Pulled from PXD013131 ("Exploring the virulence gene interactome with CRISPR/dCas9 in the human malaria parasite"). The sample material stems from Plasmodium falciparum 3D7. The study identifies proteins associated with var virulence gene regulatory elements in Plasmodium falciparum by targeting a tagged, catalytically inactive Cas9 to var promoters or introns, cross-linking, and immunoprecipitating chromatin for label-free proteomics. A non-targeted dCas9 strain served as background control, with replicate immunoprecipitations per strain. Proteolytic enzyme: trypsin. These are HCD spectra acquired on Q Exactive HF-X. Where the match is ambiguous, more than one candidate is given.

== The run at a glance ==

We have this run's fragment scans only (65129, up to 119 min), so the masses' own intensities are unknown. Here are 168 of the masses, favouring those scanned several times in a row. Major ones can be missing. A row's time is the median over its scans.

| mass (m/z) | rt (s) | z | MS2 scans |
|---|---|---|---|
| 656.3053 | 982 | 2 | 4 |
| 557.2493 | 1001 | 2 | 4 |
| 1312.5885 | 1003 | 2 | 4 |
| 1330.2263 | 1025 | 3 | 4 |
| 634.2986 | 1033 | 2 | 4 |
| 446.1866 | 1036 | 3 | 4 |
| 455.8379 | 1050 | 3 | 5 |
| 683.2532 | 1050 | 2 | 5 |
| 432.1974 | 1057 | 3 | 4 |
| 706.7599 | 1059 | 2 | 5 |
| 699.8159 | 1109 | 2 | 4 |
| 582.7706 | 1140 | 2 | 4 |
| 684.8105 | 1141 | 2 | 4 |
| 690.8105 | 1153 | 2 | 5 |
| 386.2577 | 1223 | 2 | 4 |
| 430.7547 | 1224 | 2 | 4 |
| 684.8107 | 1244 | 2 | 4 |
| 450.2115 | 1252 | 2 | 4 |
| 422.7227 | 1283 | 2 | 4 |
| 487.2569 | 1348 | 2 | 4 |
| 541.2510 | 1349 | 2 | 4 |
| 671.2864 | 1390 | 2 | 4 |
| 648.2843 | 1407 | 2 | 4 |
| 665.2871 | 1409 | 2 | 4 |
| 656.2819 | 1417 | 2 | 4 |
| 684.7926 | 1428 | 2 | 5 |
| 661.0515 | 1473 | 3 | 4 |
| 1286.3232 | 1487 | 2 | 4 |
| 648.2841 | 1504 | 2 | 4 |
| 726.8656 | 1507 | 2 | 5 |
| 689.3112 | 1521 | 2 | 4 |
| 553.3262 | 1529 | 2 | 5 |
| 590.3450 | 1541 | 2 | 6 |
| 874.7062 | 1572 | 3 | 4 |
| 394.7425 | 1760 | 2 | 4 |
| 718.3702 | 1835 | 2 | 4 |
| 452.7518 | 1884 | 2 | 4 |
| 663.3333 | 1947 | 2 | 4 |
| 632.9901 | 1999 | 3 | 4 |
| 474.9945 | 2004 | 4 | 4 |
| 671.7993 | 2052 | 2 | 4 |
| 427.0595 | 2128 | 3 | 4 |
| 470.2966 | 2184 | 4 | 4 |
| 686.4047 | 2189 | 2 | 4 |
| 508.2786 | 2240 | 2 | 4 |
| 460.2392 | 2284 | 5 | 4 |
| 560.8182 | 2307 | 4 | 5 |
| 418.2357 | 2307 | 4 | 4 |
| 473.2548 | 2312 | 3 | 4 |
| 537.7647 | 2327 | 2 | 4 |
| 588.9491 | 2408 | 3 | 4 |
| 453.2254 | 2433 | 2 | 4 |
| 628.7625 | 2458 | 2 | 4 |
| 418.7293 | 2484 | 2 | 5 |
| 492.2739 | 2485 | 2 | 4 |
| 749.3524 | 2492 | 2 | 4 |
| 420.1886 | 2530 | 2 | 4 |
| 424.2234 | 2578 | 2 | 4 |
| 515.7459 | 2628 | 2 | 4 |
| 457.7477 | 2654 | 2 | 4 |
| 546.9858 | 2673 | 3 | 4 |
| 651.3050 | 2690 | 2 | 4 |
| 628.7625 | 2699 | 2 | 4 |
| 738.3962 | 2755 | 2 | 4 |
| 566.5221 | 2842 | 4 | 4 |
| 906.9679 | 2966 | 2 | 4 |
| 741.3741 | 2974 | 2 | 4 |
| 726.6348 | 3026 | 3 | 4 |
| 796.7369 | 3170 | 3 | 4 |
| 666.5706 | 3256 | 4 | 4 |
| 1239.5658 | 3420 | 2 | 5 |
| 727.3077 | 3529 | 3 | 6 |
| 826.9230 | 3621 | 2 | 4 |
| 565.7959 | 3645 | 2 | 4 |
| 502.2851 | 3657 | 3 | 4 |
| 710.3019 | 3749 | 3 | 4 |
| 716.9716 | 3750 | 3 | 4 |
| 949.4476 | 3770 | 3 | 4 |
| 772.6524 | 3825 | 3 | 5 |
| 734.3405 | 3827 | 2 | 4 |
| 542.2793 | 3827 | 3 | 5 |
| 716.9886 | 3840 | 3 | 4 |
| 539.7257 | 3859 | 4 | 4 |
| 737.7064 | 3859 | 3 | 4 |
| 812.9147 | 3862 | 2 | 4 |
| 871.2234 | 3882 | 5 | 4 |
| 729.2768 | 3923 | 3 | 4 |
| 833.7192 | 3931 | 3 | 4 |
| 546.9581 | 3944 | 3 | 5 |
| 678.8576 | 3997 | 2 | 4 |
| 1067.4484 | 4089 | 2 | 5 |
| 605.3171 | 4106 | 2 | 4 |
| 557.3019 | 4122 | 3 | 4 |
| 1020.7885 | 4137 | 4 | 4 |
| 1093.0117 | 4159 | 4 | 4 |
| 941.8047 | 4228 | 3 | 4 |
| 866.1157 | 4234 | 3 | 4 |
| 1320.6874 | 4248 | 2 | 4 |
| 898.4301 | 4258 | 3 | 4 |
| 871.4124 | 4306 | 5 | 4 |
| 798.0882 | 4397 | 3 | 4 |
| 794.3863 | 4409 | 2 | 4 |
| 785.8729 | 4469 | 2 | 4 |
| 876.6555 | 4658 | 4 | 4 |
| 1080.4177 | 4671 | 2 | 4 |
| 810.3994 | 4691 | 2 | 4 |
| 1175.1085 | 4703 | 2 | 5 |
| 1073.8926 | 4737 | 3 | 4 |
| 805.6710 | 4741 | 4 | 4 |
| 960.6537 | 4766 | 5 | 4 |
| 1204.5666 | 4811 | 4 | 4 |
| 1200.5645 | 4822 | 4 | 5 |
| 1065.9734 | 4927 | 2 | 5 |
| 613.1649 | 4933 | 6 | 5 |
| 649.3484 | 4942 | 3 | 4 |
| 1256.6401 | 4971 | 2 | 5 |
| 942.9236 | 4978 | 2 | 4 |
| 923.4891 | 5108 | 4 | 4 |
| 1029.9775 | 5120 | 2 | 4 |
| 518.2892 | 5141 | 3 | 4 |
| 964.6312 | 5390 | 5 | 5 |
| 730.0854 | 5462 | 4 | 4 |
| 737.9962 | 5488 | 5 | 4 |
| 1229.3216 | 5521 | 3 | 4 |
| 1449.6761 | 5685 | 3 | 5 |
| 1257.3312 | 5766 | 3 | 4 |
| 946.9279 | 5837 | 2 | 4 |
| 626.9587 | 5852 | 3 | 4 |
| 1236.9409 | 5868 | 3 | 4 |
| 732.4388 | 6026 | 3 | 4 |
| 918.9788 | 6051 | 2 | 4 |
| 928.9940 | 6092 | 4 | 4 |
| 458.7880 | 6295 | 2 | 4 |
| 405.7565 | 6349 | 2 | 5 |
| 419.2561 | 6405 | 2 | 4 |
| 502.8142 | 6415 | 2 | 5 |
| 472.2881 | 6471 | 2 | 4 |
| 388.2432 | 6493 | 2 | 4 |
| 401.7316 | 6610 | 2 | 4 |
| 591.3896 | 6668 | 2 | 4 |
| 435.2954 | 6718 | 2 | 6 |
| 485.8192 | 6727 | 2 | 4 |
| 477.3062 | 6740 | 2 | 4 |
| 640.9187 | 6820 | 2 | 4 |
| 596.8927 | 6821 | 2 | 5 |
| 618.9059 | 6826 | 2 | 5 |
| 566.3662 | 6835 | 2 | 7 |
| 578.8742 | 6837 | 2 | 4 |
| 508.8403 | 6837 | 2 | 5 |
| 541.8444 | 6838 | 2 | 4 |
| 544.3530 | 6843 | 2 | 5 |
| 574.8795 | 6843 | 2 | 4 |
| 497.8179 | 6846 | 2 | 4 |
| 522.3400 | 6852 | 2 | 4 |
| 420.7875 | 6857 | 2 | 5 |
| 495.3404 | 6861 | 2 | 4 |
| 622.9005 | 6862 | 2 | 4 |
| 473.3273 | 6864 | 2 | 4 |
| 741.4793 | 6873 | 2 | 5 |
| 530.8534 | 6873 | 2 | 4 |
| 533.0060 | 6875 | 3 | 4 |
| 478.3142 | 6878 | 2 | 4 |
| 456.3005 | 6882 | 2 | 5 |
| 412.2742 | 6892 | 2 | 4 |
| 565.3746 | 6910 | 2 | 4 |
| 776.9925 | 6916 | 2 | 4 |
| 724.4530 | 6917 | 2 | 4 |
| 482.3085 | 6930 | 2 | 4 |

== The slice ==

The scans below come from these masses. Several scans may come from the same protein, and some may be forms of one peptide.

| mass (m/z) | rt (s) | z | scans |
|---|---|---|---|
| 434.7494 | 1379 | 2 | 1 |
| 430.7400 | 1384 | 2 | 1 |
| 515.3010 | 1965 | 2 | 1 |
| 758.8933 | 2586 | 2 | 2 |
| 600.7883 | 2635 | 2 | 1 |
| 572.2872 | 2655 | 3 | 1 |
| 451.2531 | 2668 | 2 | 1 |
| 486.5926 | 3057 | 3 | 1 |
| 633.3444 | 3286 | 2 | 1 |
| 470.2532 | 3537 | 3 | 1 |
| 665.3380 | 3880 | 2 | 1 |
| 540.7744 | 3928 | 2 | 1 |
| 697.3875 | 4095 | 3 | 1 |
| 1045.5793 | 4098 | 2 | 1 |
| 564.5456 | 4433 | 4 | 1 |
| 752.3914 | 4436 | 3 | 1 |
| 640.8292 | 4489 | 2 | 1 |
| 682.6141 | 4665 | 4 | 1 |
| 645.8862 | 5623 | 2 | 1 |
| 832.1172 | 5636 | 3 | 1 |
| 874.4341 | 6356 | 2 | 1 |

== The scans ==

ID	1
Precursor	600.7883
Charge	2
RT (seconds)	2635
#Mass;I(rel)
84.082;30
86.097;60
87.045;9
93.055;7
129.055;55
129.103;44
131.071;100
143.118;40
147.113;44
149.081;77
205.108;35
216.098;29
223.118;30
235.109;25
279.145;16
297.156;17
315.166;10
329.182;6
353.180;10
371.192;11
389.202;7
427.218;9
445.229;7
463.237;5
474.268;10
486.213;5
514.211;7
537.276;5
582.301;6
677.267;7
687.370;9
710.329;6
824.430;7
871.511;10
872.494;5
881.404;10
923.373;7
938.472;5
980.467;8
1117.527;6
Peptide call: DFNHYYTLK
How sure: 0.99
Fragment assignments:
84.082: Imm-K-NH3
86.097: Imm-L/I
129.103: y1-H2O
147.113: y1
235.109: a2
677.267: b5
687.370: y5
824.430: y6
923.373: b7-H2O
938.472: y7

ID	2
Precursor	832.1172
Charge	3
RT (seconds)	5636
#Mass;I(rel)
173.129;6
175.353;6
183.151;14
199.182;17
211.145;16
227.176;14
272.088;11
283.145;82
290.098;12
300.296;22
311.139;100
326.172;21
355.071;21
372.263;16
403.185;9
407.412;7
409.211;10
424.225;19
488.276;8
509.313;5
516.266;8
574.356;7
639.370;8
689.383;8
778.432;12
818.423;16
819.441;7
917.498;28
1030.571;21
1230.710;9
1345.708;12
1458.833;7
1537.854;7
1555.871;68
Peptide call: YFILSDSLPLDSLLVEDTTPKK
How sure: 0.99
Fragment assignments:
183.151: int(LP-CO)
199.182: int(IL-CO)
211.145: int(LP)
227.176: int(IL)
272.088: int(SDS-H2O)
283.145: a2
290.098: int(SDS)
311.139: b2
326.172: int(PLD)
372.263: y3
403.185: int(LSDS)
424.225: b3
574.356: y5
639.370: int(PLDSLL)
689.383: y6
778.432: y14++
818.423: y7
917.498: y8
1030.571: y9
1230.710: y11
1345.708: y12
1458.833: y13
1537.854: y14-H2O
1555.871: y14

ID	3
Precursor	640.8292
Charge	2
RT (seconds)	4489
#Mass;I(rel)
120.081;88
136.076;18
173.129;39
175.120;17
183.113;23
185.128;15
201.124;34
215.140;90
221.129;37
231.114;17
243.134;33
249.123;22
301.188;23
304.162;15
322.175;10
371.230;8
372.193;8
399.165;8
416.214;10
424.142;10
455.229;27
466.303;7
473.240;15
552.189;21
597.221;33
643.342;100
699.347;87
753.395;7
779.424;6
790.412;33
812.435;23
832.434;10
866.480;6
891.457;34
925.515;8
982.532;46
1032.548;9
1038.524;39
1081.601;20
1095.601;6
Peptide call: EIFTFPIEER
How sure: 0.99
Fragment assignments:
120.081: Imm-F
175.120: y1
215.140: a2
221.129: int(FT-CO)
231.114: int(FT-H2O)
243.134: b2
249.123: int(FT)
304.162: y2
322.175: y5++
372.193: b3-H2O
473.240: b4-H2O
643.342: y5
790.412: y6
891.457: y7
1038.524: y8

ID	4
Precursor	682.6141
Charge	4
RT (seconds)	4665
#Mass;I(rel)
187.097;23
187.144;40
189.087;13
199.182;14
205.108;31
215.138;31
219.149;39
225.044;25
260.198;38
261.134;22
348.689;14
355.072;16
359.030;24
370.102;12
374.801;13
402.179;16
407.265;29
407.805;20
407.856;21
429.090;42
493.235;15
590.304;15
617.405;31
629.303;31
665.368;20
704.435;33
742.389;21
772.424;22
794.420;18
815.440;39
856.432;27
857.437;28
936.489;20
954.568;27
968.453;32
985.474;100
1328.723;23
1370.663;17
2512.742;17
Peptide call: YTHLNLNEISTLTSGEHLSPIFLK
How sure: 0.99
Fragment assignments:
187.144: int(TL-CO)
189.087: int(ST)
215.138: int(TL)
260.198: y2
402.179: b3
407.265: y3
493.235: b8++
617.405: y5
629.303: b5
704.435: y6
742.389: b6
815.440: y15++
856.432: b7
857.437: b7 isotope
954.568: y8
968.453: b8-NH3
985.474: b8
1328.723: y12

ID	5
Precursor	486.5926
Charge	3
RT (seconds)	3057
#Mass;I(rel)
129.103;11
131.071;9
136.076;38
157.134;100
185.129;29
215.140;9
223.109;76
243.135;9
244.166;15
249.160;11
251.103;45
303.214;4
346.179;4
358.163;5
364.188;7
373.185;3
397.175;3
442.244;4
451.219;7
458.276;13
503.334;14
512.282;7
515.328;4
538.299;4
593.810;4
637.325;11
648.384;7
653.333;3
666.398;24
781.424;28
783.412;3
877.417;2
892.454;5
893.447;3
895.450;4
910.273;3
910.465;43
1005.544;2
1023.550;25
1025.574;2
Peptide call: ALSYLEDYSLRK
How sure: 0.99
Fragment assignments:
129.103: y1-H2O
136.076: Imm-Y
157.134: a2
185.129: b2
215.140: int(LE-CO)
223.109: int(SY-CO)
243.135: int(LE)
244.166: a3
251.103: int(SY)
303.214: y2
346.179: int(LSY-H2O)
358.163: int(LED)
364.188: int(LSY)
503.334: y4
512.282: y8++
593.810: y9++
637.325: y10++
648.384: y5-H2O
666.398: y5
781.424: y6
892.454: y7-H2O
893.447: y7-NH3
910.465: y7
1005.544: y8-H2O
1023.550: y8

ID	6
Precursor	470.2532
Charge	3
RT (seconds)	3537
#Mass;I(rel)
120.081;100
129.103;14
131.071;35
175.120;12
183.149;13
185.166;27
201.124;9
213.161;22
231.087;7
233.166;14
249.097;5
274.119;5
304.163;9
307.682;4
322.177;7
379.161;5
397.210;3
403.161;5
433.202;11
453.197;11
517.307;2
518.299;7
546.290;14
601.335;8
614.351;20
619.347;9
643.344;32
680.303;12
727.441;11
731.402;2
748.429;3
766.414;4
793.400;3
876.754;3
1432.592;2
Against scan 3, the neutral mass is about 128.09 Da heavier. The peaks in common include that scan's y1, y2, y5 and y5++.
Peptide call: KEIFTFPIEER
How sure: 0.99
Fragment assignments:
120.081: Imm-F
175.120: y1
304.163: y2
322.177: y5++
433.202: y3
518.299: b4
546.290: y4
601.335: b5-H2O
619.347: b5
643.344: y5
766.414: b6

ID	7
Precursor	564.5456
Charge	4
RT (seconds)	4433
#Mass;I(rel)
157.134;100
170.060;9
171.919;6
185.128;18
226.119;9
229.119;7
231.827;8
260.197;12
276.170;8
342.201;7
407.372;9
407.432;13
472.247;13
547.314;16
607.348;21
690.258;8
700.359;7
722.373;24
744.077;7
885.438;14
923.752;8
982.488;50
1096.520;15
Peptide call: AIDDKIDLFKNPYDFEAIK
How sure: 0.90
Fragment assignments:
157.134: a2
185.128: b2
229.119: int(ID)
260.197: y2
276.170: int(FK)
342.201: int(IDL)
607.348: y5
722.373: y6
885.438: y7
982.488: y8

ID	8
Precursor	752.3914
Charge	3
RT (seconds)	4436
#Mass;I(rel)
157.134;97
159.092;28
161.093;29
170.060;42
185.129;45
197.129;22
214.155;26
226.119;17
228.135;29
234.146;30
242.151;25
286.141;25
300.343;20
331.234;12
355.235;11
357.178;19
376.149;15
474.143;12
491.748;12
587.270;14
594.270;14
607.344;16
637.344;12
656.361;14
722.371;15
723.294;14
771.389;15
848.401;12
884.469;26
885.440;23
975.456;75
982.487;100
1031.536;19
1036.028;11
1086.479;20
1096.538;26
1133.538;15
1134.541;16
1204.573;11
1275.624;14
Same neutral mass as scan 7, at another charge and at about the same time. Shared peaks include that scan's b2, y5, y6, y7 and y8.
Peptide call: AIDDKIDLFKNPYDFEAIK
How sure: 0.99
Fragment assignments:
157.134: a2
185.129: b2
331.234: y3
376.149: int(PYD)
491.748: y8++
607.344: y5
637.344: b11++
656.361: b6
722.371: y6
723.294: int(PYDFEA)
771.389: b7
884.469: b8
885.440: y7
982.487: y8
1031.536: b9
1036.028: y17++
1096.538: y9

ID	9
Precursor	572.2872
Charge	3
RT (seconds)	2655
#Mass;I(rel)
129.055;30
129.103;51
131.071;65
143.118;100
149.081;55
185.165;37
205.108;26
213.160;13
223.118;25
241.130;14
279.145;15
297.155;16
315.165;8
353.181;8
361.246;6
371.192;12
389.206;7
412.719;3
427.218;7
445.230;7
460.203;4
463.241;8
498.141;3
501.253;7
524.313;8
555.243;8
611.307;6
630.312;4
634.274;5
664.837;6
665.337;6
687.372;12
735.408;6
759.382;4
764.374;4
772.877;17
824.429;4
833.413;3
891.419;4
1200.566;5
Peptide call: GISEKDFNHYYTLK
How sure: 0.99
Fragment assignments:
129.103: y1-H2O
143.118: a2
361.246: y3
412.719: y6++
460.203: int(SEKD)
524.313: y4
630.312: b6
664.837: y10++
665.337: y10++ isotope
687.372: y5
759.382: b7-H2O
764.374: y12-NH3++
772.877: y12++
824.429: y6
891.419: b8
1200.566: y9

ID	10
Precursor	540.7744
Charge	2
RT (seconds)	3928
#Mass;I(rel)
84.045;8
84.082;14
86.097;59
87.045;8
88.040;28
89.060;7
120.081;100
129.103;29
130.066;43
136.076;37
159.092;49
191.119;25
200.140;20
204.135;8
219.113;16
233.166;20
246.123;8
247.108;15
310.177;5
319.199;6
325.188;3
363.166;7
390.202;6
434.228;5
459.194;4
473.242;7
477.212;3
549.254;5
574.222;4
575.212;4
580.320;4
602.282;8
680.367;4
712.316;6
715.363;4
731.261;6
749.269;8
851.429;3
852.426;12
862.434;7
Peptide call: FAFIEYYK
How sure: 0.99
Fragment assignments:
84.045: Imm-E-H2O
84.082: Imm-K-NH3
86.097: Imm-L/I
120.081: Imm-F
129.103: y1-H2O
136.076: Imm-Y
191.119: a2
219.113: b2
310.177: y2
390.202: int(FIE)
473.242: y3
602.282: y4
715.363: y5
862.434: y6

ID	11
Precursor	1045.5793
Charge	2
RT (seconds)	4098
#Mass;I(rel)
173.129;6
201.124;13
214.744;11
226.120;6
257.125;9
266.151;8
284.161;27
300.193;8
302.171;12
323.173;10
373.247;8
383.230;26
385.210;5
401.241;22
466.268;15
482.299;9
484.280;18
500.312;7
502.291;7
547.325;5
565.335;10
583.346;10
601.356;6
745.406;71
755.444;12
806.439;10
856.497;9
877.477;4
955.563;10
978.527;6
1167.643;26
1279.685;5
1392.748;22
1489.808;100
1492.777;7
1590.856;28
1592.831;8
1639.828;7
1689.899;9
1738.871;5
Peptide call: VTTVVTPPQPDVTPSPLSVR
How sure: 0.99
Fragment assignments:
173.129: a2
201.124: b2
226.120: int(PQ)
284.161: b3-H2O
300.193: int(TVV)
302.171: b3
323.173: int(PPQ)
373.247: a4
383.230: b4-H2O
385.210: int(VTPS)
401.241: b4
482.299: b5-H2O
500.312: b5
583.346: b6-H2O
601.356: b6
745.406: y14++
755.444: y7
856.497: y8
955.563: y9
1167.643: y11
1392.748: y13
1489.808: y14
1590.856: y15

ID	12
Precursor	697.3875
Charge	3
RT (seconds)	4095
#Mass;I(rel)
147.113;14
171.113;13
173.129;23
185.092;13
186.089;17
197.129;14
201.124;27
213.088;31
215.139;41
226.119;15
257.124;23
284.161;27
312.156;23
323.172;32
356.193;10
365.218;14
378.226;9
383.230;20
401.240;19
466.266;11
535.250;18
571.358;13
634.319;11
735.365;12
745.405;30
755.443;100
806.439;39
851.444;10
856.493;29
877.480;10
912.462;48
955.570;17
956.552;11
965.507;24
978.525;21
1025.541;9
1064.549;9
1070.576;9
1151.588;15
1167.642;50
The same neutral mass as scan 11, at another charge and at about the same time. Shared peaks include scan 11's b2, b4, y7, y8, y9, y11 and y14++.
Peptide call: VTTVVTPPQPDVTPSPLSVR
How sure: 0.90
Fragment assignments:
173.129: a2
185.092: int(PS)
201.124: b2
213.088: int(PD)
226.119: int(PQ)
284.161: b3-H2O
312.156: int(PDV)
323.172: int(PPQ)
378.226: y7++
383.230: b4-H2O
401.240: b4
535.250: int(PPQPD)
571.358: y5
634.319: int(PPQPDV)
745.405: y14++
755.443: y7
856.493: y8
955.570: y9
1070.576: y10
1167.642: y11

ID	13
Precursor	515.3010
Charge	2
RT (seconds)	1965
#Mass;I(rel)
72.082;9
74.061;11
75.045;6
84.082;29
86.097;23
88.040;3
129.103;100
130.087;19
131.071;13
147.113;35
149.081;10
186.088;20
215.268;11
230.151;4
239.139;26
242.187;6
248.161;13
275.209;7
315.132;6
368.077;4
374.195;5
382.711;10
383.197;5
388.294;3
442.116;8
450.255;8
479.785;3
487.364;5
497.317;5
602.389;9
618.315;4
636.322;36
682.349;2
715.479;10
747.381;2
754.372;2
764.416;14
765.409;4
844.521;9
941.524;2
Peptide call: ANELDVLKK
How sure: 0.99
Fragment assignments:
72.082: Imm-V
84.082: Imm-K-NH3
86.097: Imm-L/I
88.040: Imm-D
129.103: y1-H2O
130.087: y1-NH3
147.113: y1
186.088: b2
275.209: y2
315.132: b3
388.294: y3
479.785: y8++
487.364: y4
602.389: y5
715.479: y6
844.521: y7
941.524: y8-NH3

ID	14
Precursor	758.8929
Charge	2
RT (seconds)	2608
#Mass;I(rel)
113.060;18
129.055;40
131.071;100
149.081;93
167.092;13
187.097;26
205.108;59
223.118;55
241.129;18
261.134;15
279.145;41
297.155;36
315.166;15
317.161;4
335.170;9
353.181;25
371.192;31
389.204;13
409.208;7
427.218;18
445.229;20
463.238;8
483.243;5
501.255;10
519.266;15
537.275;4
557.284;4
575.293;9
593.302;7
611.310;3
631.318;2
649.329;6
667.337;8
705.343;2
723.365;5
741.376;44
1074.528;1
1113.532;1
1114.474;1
Peptide call: unidentified

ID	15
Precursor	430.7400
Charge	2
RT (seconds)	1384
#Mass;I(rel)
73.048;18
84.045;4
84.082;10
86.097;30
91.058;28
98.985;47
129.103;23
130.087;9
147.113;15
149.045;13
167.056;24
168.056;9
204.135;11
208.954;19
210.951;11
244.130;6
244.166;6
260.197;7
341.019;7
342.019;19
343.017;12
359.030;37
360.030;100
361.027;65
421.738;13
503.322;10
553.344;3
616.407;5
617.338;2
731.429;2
Peptide call: EDIDKLK
How sure: 0.45
Runners-up: EDIDKIK [0.45]
The I/L forms fit the peaks equally well.
Fragment assignments under the best match:
84.045: Imm-E-H2O
84.082: Imm-K-NH3
86.097: Imm-L/I
129.103: y1-H2O
130.087: y1-NH3
147.113: y1
260.197: y2
421.738: p-H2O++
503.322: y4
616.407: y5
731.429: y6

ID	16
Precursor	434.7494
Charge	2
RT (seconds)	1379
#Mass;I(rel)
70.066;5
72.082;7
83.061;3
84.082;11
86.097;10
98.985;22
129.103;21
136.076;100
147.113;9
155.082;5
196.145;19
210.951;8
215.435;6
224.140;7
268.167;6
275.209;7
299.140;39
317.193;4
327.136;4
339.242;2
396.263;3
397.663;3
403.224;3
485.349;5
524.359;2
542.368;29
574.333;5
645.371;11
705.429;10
Peptide call: YYGPLKK
How sure: 0.90
Fragment assignments:
70.066: Imm-P
84.082: Imm-K-NH3
86.097: Imm-L/I
129.103: y1-H2O
136.076: Imm-Y
147.113: y1
155.082: int(GP)
268.167: int(GPL)
275.209: y2
299.140: a2
327.136: b2
339.242: int(PLK)
396.263: int(GPLK)
485.349: y4
542.368: y5
705.429: y6

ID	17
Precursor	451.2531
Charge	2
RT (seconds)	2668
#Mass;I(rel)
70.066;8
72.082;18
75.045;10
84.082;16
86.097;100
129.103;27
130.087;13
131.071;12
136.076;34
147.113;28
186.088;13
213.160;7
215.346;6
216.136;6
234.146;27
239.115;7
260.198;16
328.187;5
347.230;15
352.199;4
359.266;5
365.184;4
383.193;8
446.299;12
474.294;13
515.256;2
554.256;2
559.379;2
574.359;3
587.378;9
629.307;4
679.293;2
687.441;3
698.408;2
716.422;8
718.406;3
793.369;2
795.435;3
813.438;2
Against scan 13, this peptide measures about 128.10 Da lighter. Shared peaks include that scan's b2 and y1. Shifted by that mass: that scan's y3 to 260.198 (y2 here), y4 to 359.266 (y3 here), y5 to 474.294 (y4 here), y6 to 587.378 (y5 here), y7 to 716.422 (y6 here).
Peptide call: ANELDVLK
How sure: 0.99
Fragment assignments:
72.082: Imm-V
84.082: Imm-K-NH3
86.097: Imm-L/I
129.103: y1-H2O
130.087: y1-NH3
147.113: y1
186.088: b2
213.160: int(VL)
260.198: y2
328.187: int(LDV)
359.266: y3
474.294: y4
587.378: y5
698.408: y6-H2O
716.422: y6
813.438: y7-NH3

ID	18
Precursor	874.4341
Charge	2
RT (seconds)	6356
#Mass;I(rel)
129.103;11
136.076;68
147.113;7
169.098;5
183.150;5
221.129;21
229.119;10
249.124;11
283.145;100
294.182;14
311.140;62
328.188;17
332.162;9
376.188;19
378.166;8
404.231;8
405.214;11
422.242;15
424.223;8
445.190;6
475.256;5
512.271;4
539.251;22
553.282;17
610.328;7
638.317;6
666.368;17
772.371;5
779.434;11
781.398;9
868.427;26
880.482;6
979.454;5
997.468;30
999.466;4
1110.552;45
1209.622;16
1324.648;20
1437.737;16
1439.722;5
Peptide call: YFLDVLESDLMQFK
How sure: 0.99
Fragment assignments:
129.103: y1-H2O
136.076: Imm-Y
147.113: y1
229.119: int(LD)
283.145: a2
294.182: y2
311.140: b2
328.188: int(LDV)
376.188: int(FLD)
404.231: y3-H2O
405.214: y3-NH3
422.242: y3
424.223: b3
475.256: int(FLDV)
539.251: b4
553.282: y4
610.328: a5
638.317: b5
666.368: y5
781.398: y6
868.427: y7
979.454: y8-H2O
997.468: y8
1110.552: y9
1209.622: y10
1324.648: y11
1437.737: y12

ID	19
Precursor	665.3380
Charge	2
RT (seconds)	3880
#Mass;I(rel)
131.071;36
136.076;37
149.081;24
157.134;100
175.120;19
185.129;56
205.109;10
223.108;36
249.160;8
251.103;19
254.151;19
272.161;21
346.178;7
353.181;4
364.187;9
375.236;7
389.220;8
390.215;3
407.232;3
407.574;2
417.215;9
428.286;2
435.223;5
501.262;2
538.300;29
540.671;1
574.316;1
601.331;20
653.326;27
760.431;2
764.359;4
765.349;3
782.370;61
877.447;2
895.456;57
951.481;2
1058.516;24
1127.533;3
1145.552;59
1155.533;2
Compared with scan 5, the neutral mass is about 128.09 Da lighter. Recurring here: scan 5's b2. Shifted by that mass: scan 5's y2 to 175.120 (y1 here), y4 to 375.236 (y3 here), y5 to 538.300 (y4 here), y6 to 653.326 (y5 here), y7 to 782.370 (y6 here).
Peptide call: ALSYLEDYSLR
How sure: 0.99
Fragment assignments:
136.076: Imm-Y
157.134: a2
175.120: y1
185.129: b2
223.108: int(SY-CO)
251.103: int(SY)
254.151: b3-H2O
272.161: b3
346.178: int(LSY-H2O)
364.187: int(LSY)
375.236: y3
407.232: a4
417.215: b4-H2O
435.223: b4
538.300: y4
653.326: y5
764.359: y6-H2O
765.349: y6-NH3
782.370: y6
877.447: y7-H2O
895.456: y7
1058.516: y8
1127.533: y9-H2O
1145.552: y9

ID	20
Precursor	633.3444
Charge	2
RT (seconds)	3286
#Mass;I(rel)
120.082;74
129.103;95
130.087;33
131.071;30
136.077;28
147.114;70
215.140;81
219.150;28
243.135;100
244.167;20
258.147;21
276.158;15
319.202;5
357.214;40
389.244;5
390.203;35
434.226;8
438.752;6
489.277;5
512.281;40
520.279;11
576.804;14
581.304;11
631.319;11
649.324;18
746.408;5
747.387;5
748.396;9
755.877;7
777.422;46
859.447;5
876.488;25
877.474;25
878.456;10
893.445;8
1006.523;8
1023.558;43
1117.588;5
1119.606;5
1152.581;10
Peptide call: LEFVKEMLEK
How sure: 0.99
Fragment assignments:
120.082: Imm-F
129.103: y1-H2O
130.087: y1-NH3
147.114: y1
215.140: a2
243.135: b2
258.147: y2-H2O
276.158: y2
357.214: int(VKE)
389.244: y3
390.203: b3
438.752: y7++
489.277: b4
512.281: y8++
520.279: y4
576.804: y9++
631.319: y5-H2O
649.324: y5
746.408: b6
777.422: y6
859.447: b7-H2O
876.488: y7
1006.523: y8-NH3
1023.558: y8

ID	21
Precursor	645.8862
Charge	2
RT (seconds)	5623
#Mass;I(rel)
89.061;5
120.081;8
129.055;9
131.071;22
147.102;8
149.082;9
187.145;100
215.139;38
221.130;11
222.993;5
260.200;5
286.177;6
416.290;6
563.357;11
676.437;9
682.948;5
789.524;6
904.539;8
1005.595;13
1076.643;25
Peptide call: TLATDILFGVIK
How sure: 0.99
Fragment assignments:
120.081: Imm-F
187.145: a2
215.139: b2
260.200: y2
286.177: b3
416.290: y4
563.357: y5
676.437: y6
789.524: y7
904.539: y8
1005.595: y9
1076.643: y10

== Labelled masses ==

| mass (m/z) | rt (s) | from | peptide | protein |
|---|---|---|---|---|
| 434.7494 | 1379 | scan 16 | YYGPLKK | 60S ribosomal protein L3 (Q8IJC6) |
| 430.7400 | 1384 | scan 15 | EDIDKLK (I or L uncertain) | a variant or close relative of MSP1 |
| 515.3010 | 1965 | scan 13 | ANELDVLKK | MSP1 |
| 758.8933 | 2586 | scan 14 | unassigned | - |
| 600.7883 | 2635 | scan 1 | DFNHYYTLK | MSP1 |
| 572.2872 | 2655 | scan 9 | GISEKDFNHYYTLK | MSP1 |
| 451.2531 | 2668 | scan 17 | ANELDVLK | MSP1 |
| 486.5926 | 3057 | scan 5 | ALSYLEDYSLRK | MSP1 |
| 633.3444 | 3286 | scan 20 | LEFVKEMLEK | 60S ribosomal protein L3 (Q8IJC6) |
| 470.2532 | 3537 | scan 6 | KEIFTFPIEER | methionine--tRNA ligase (Q8IJ60) |
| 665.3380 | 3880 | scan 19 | ALSYLEDYSLR | MSP1 |
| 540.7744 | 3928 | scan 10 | FAFIEYYK | RNA-binding protein, putative (Q8IJZ3) |
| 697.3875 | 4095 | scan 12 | VTTVVTPPQPDVTPSPLSVR | MSP1 |
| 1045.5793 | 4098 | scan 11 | VTTVVTPPQPDVTPSPLSVR | MSP1 |
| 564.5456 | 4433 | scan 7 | AIDDKIDLFKNPYDFEAIK | MSP1 |
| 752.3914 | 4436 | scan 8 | AIDDKIDLFKNPYDFEAIK | MSP1 |
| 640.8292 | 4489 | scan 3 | EIFTFPIEER | methionine--tRNA ligase (Q8IJ60) |
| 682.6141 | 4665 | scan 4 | YTHLNLNEISTLTSGEHLSPIFLK | 26S proteasome regulatory subunit RPN1, putative (O96153) |
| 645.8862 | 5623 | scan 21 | TLATDILFGVIK | RNA helicase (Q8I2X7) |
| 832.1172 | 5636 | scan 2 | YFILSDSLPLDSLLVEDTTPKK | Small nuclear ribonucleoprotein Sm D1 (Q8IIA8) |
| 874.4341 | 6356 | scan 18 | YFLDVLESDLMQFK | MSP1 |

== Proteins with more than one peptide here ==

- Scans 1, 5, 7, 8, 9, 11, 12, 13, 15, 17, 18 and 19: 10 peptides of Merozoite surface protein 1 (MSP1, Q8I0U8) or of its close relatives.
- Scans 3 and 6: 2 peptides of methionine--tRNA ligase (PF3D7_1034900, Q8IJ60). These scans cover residues 809-819 of its 889 residues.
- Scans 16 and 20: 2 peptides of 60S ribosomal protein L3 (PF3D7_1027800, Q8IJC6). These scans cover residues 189-198 and 376-382 of its 386 residues.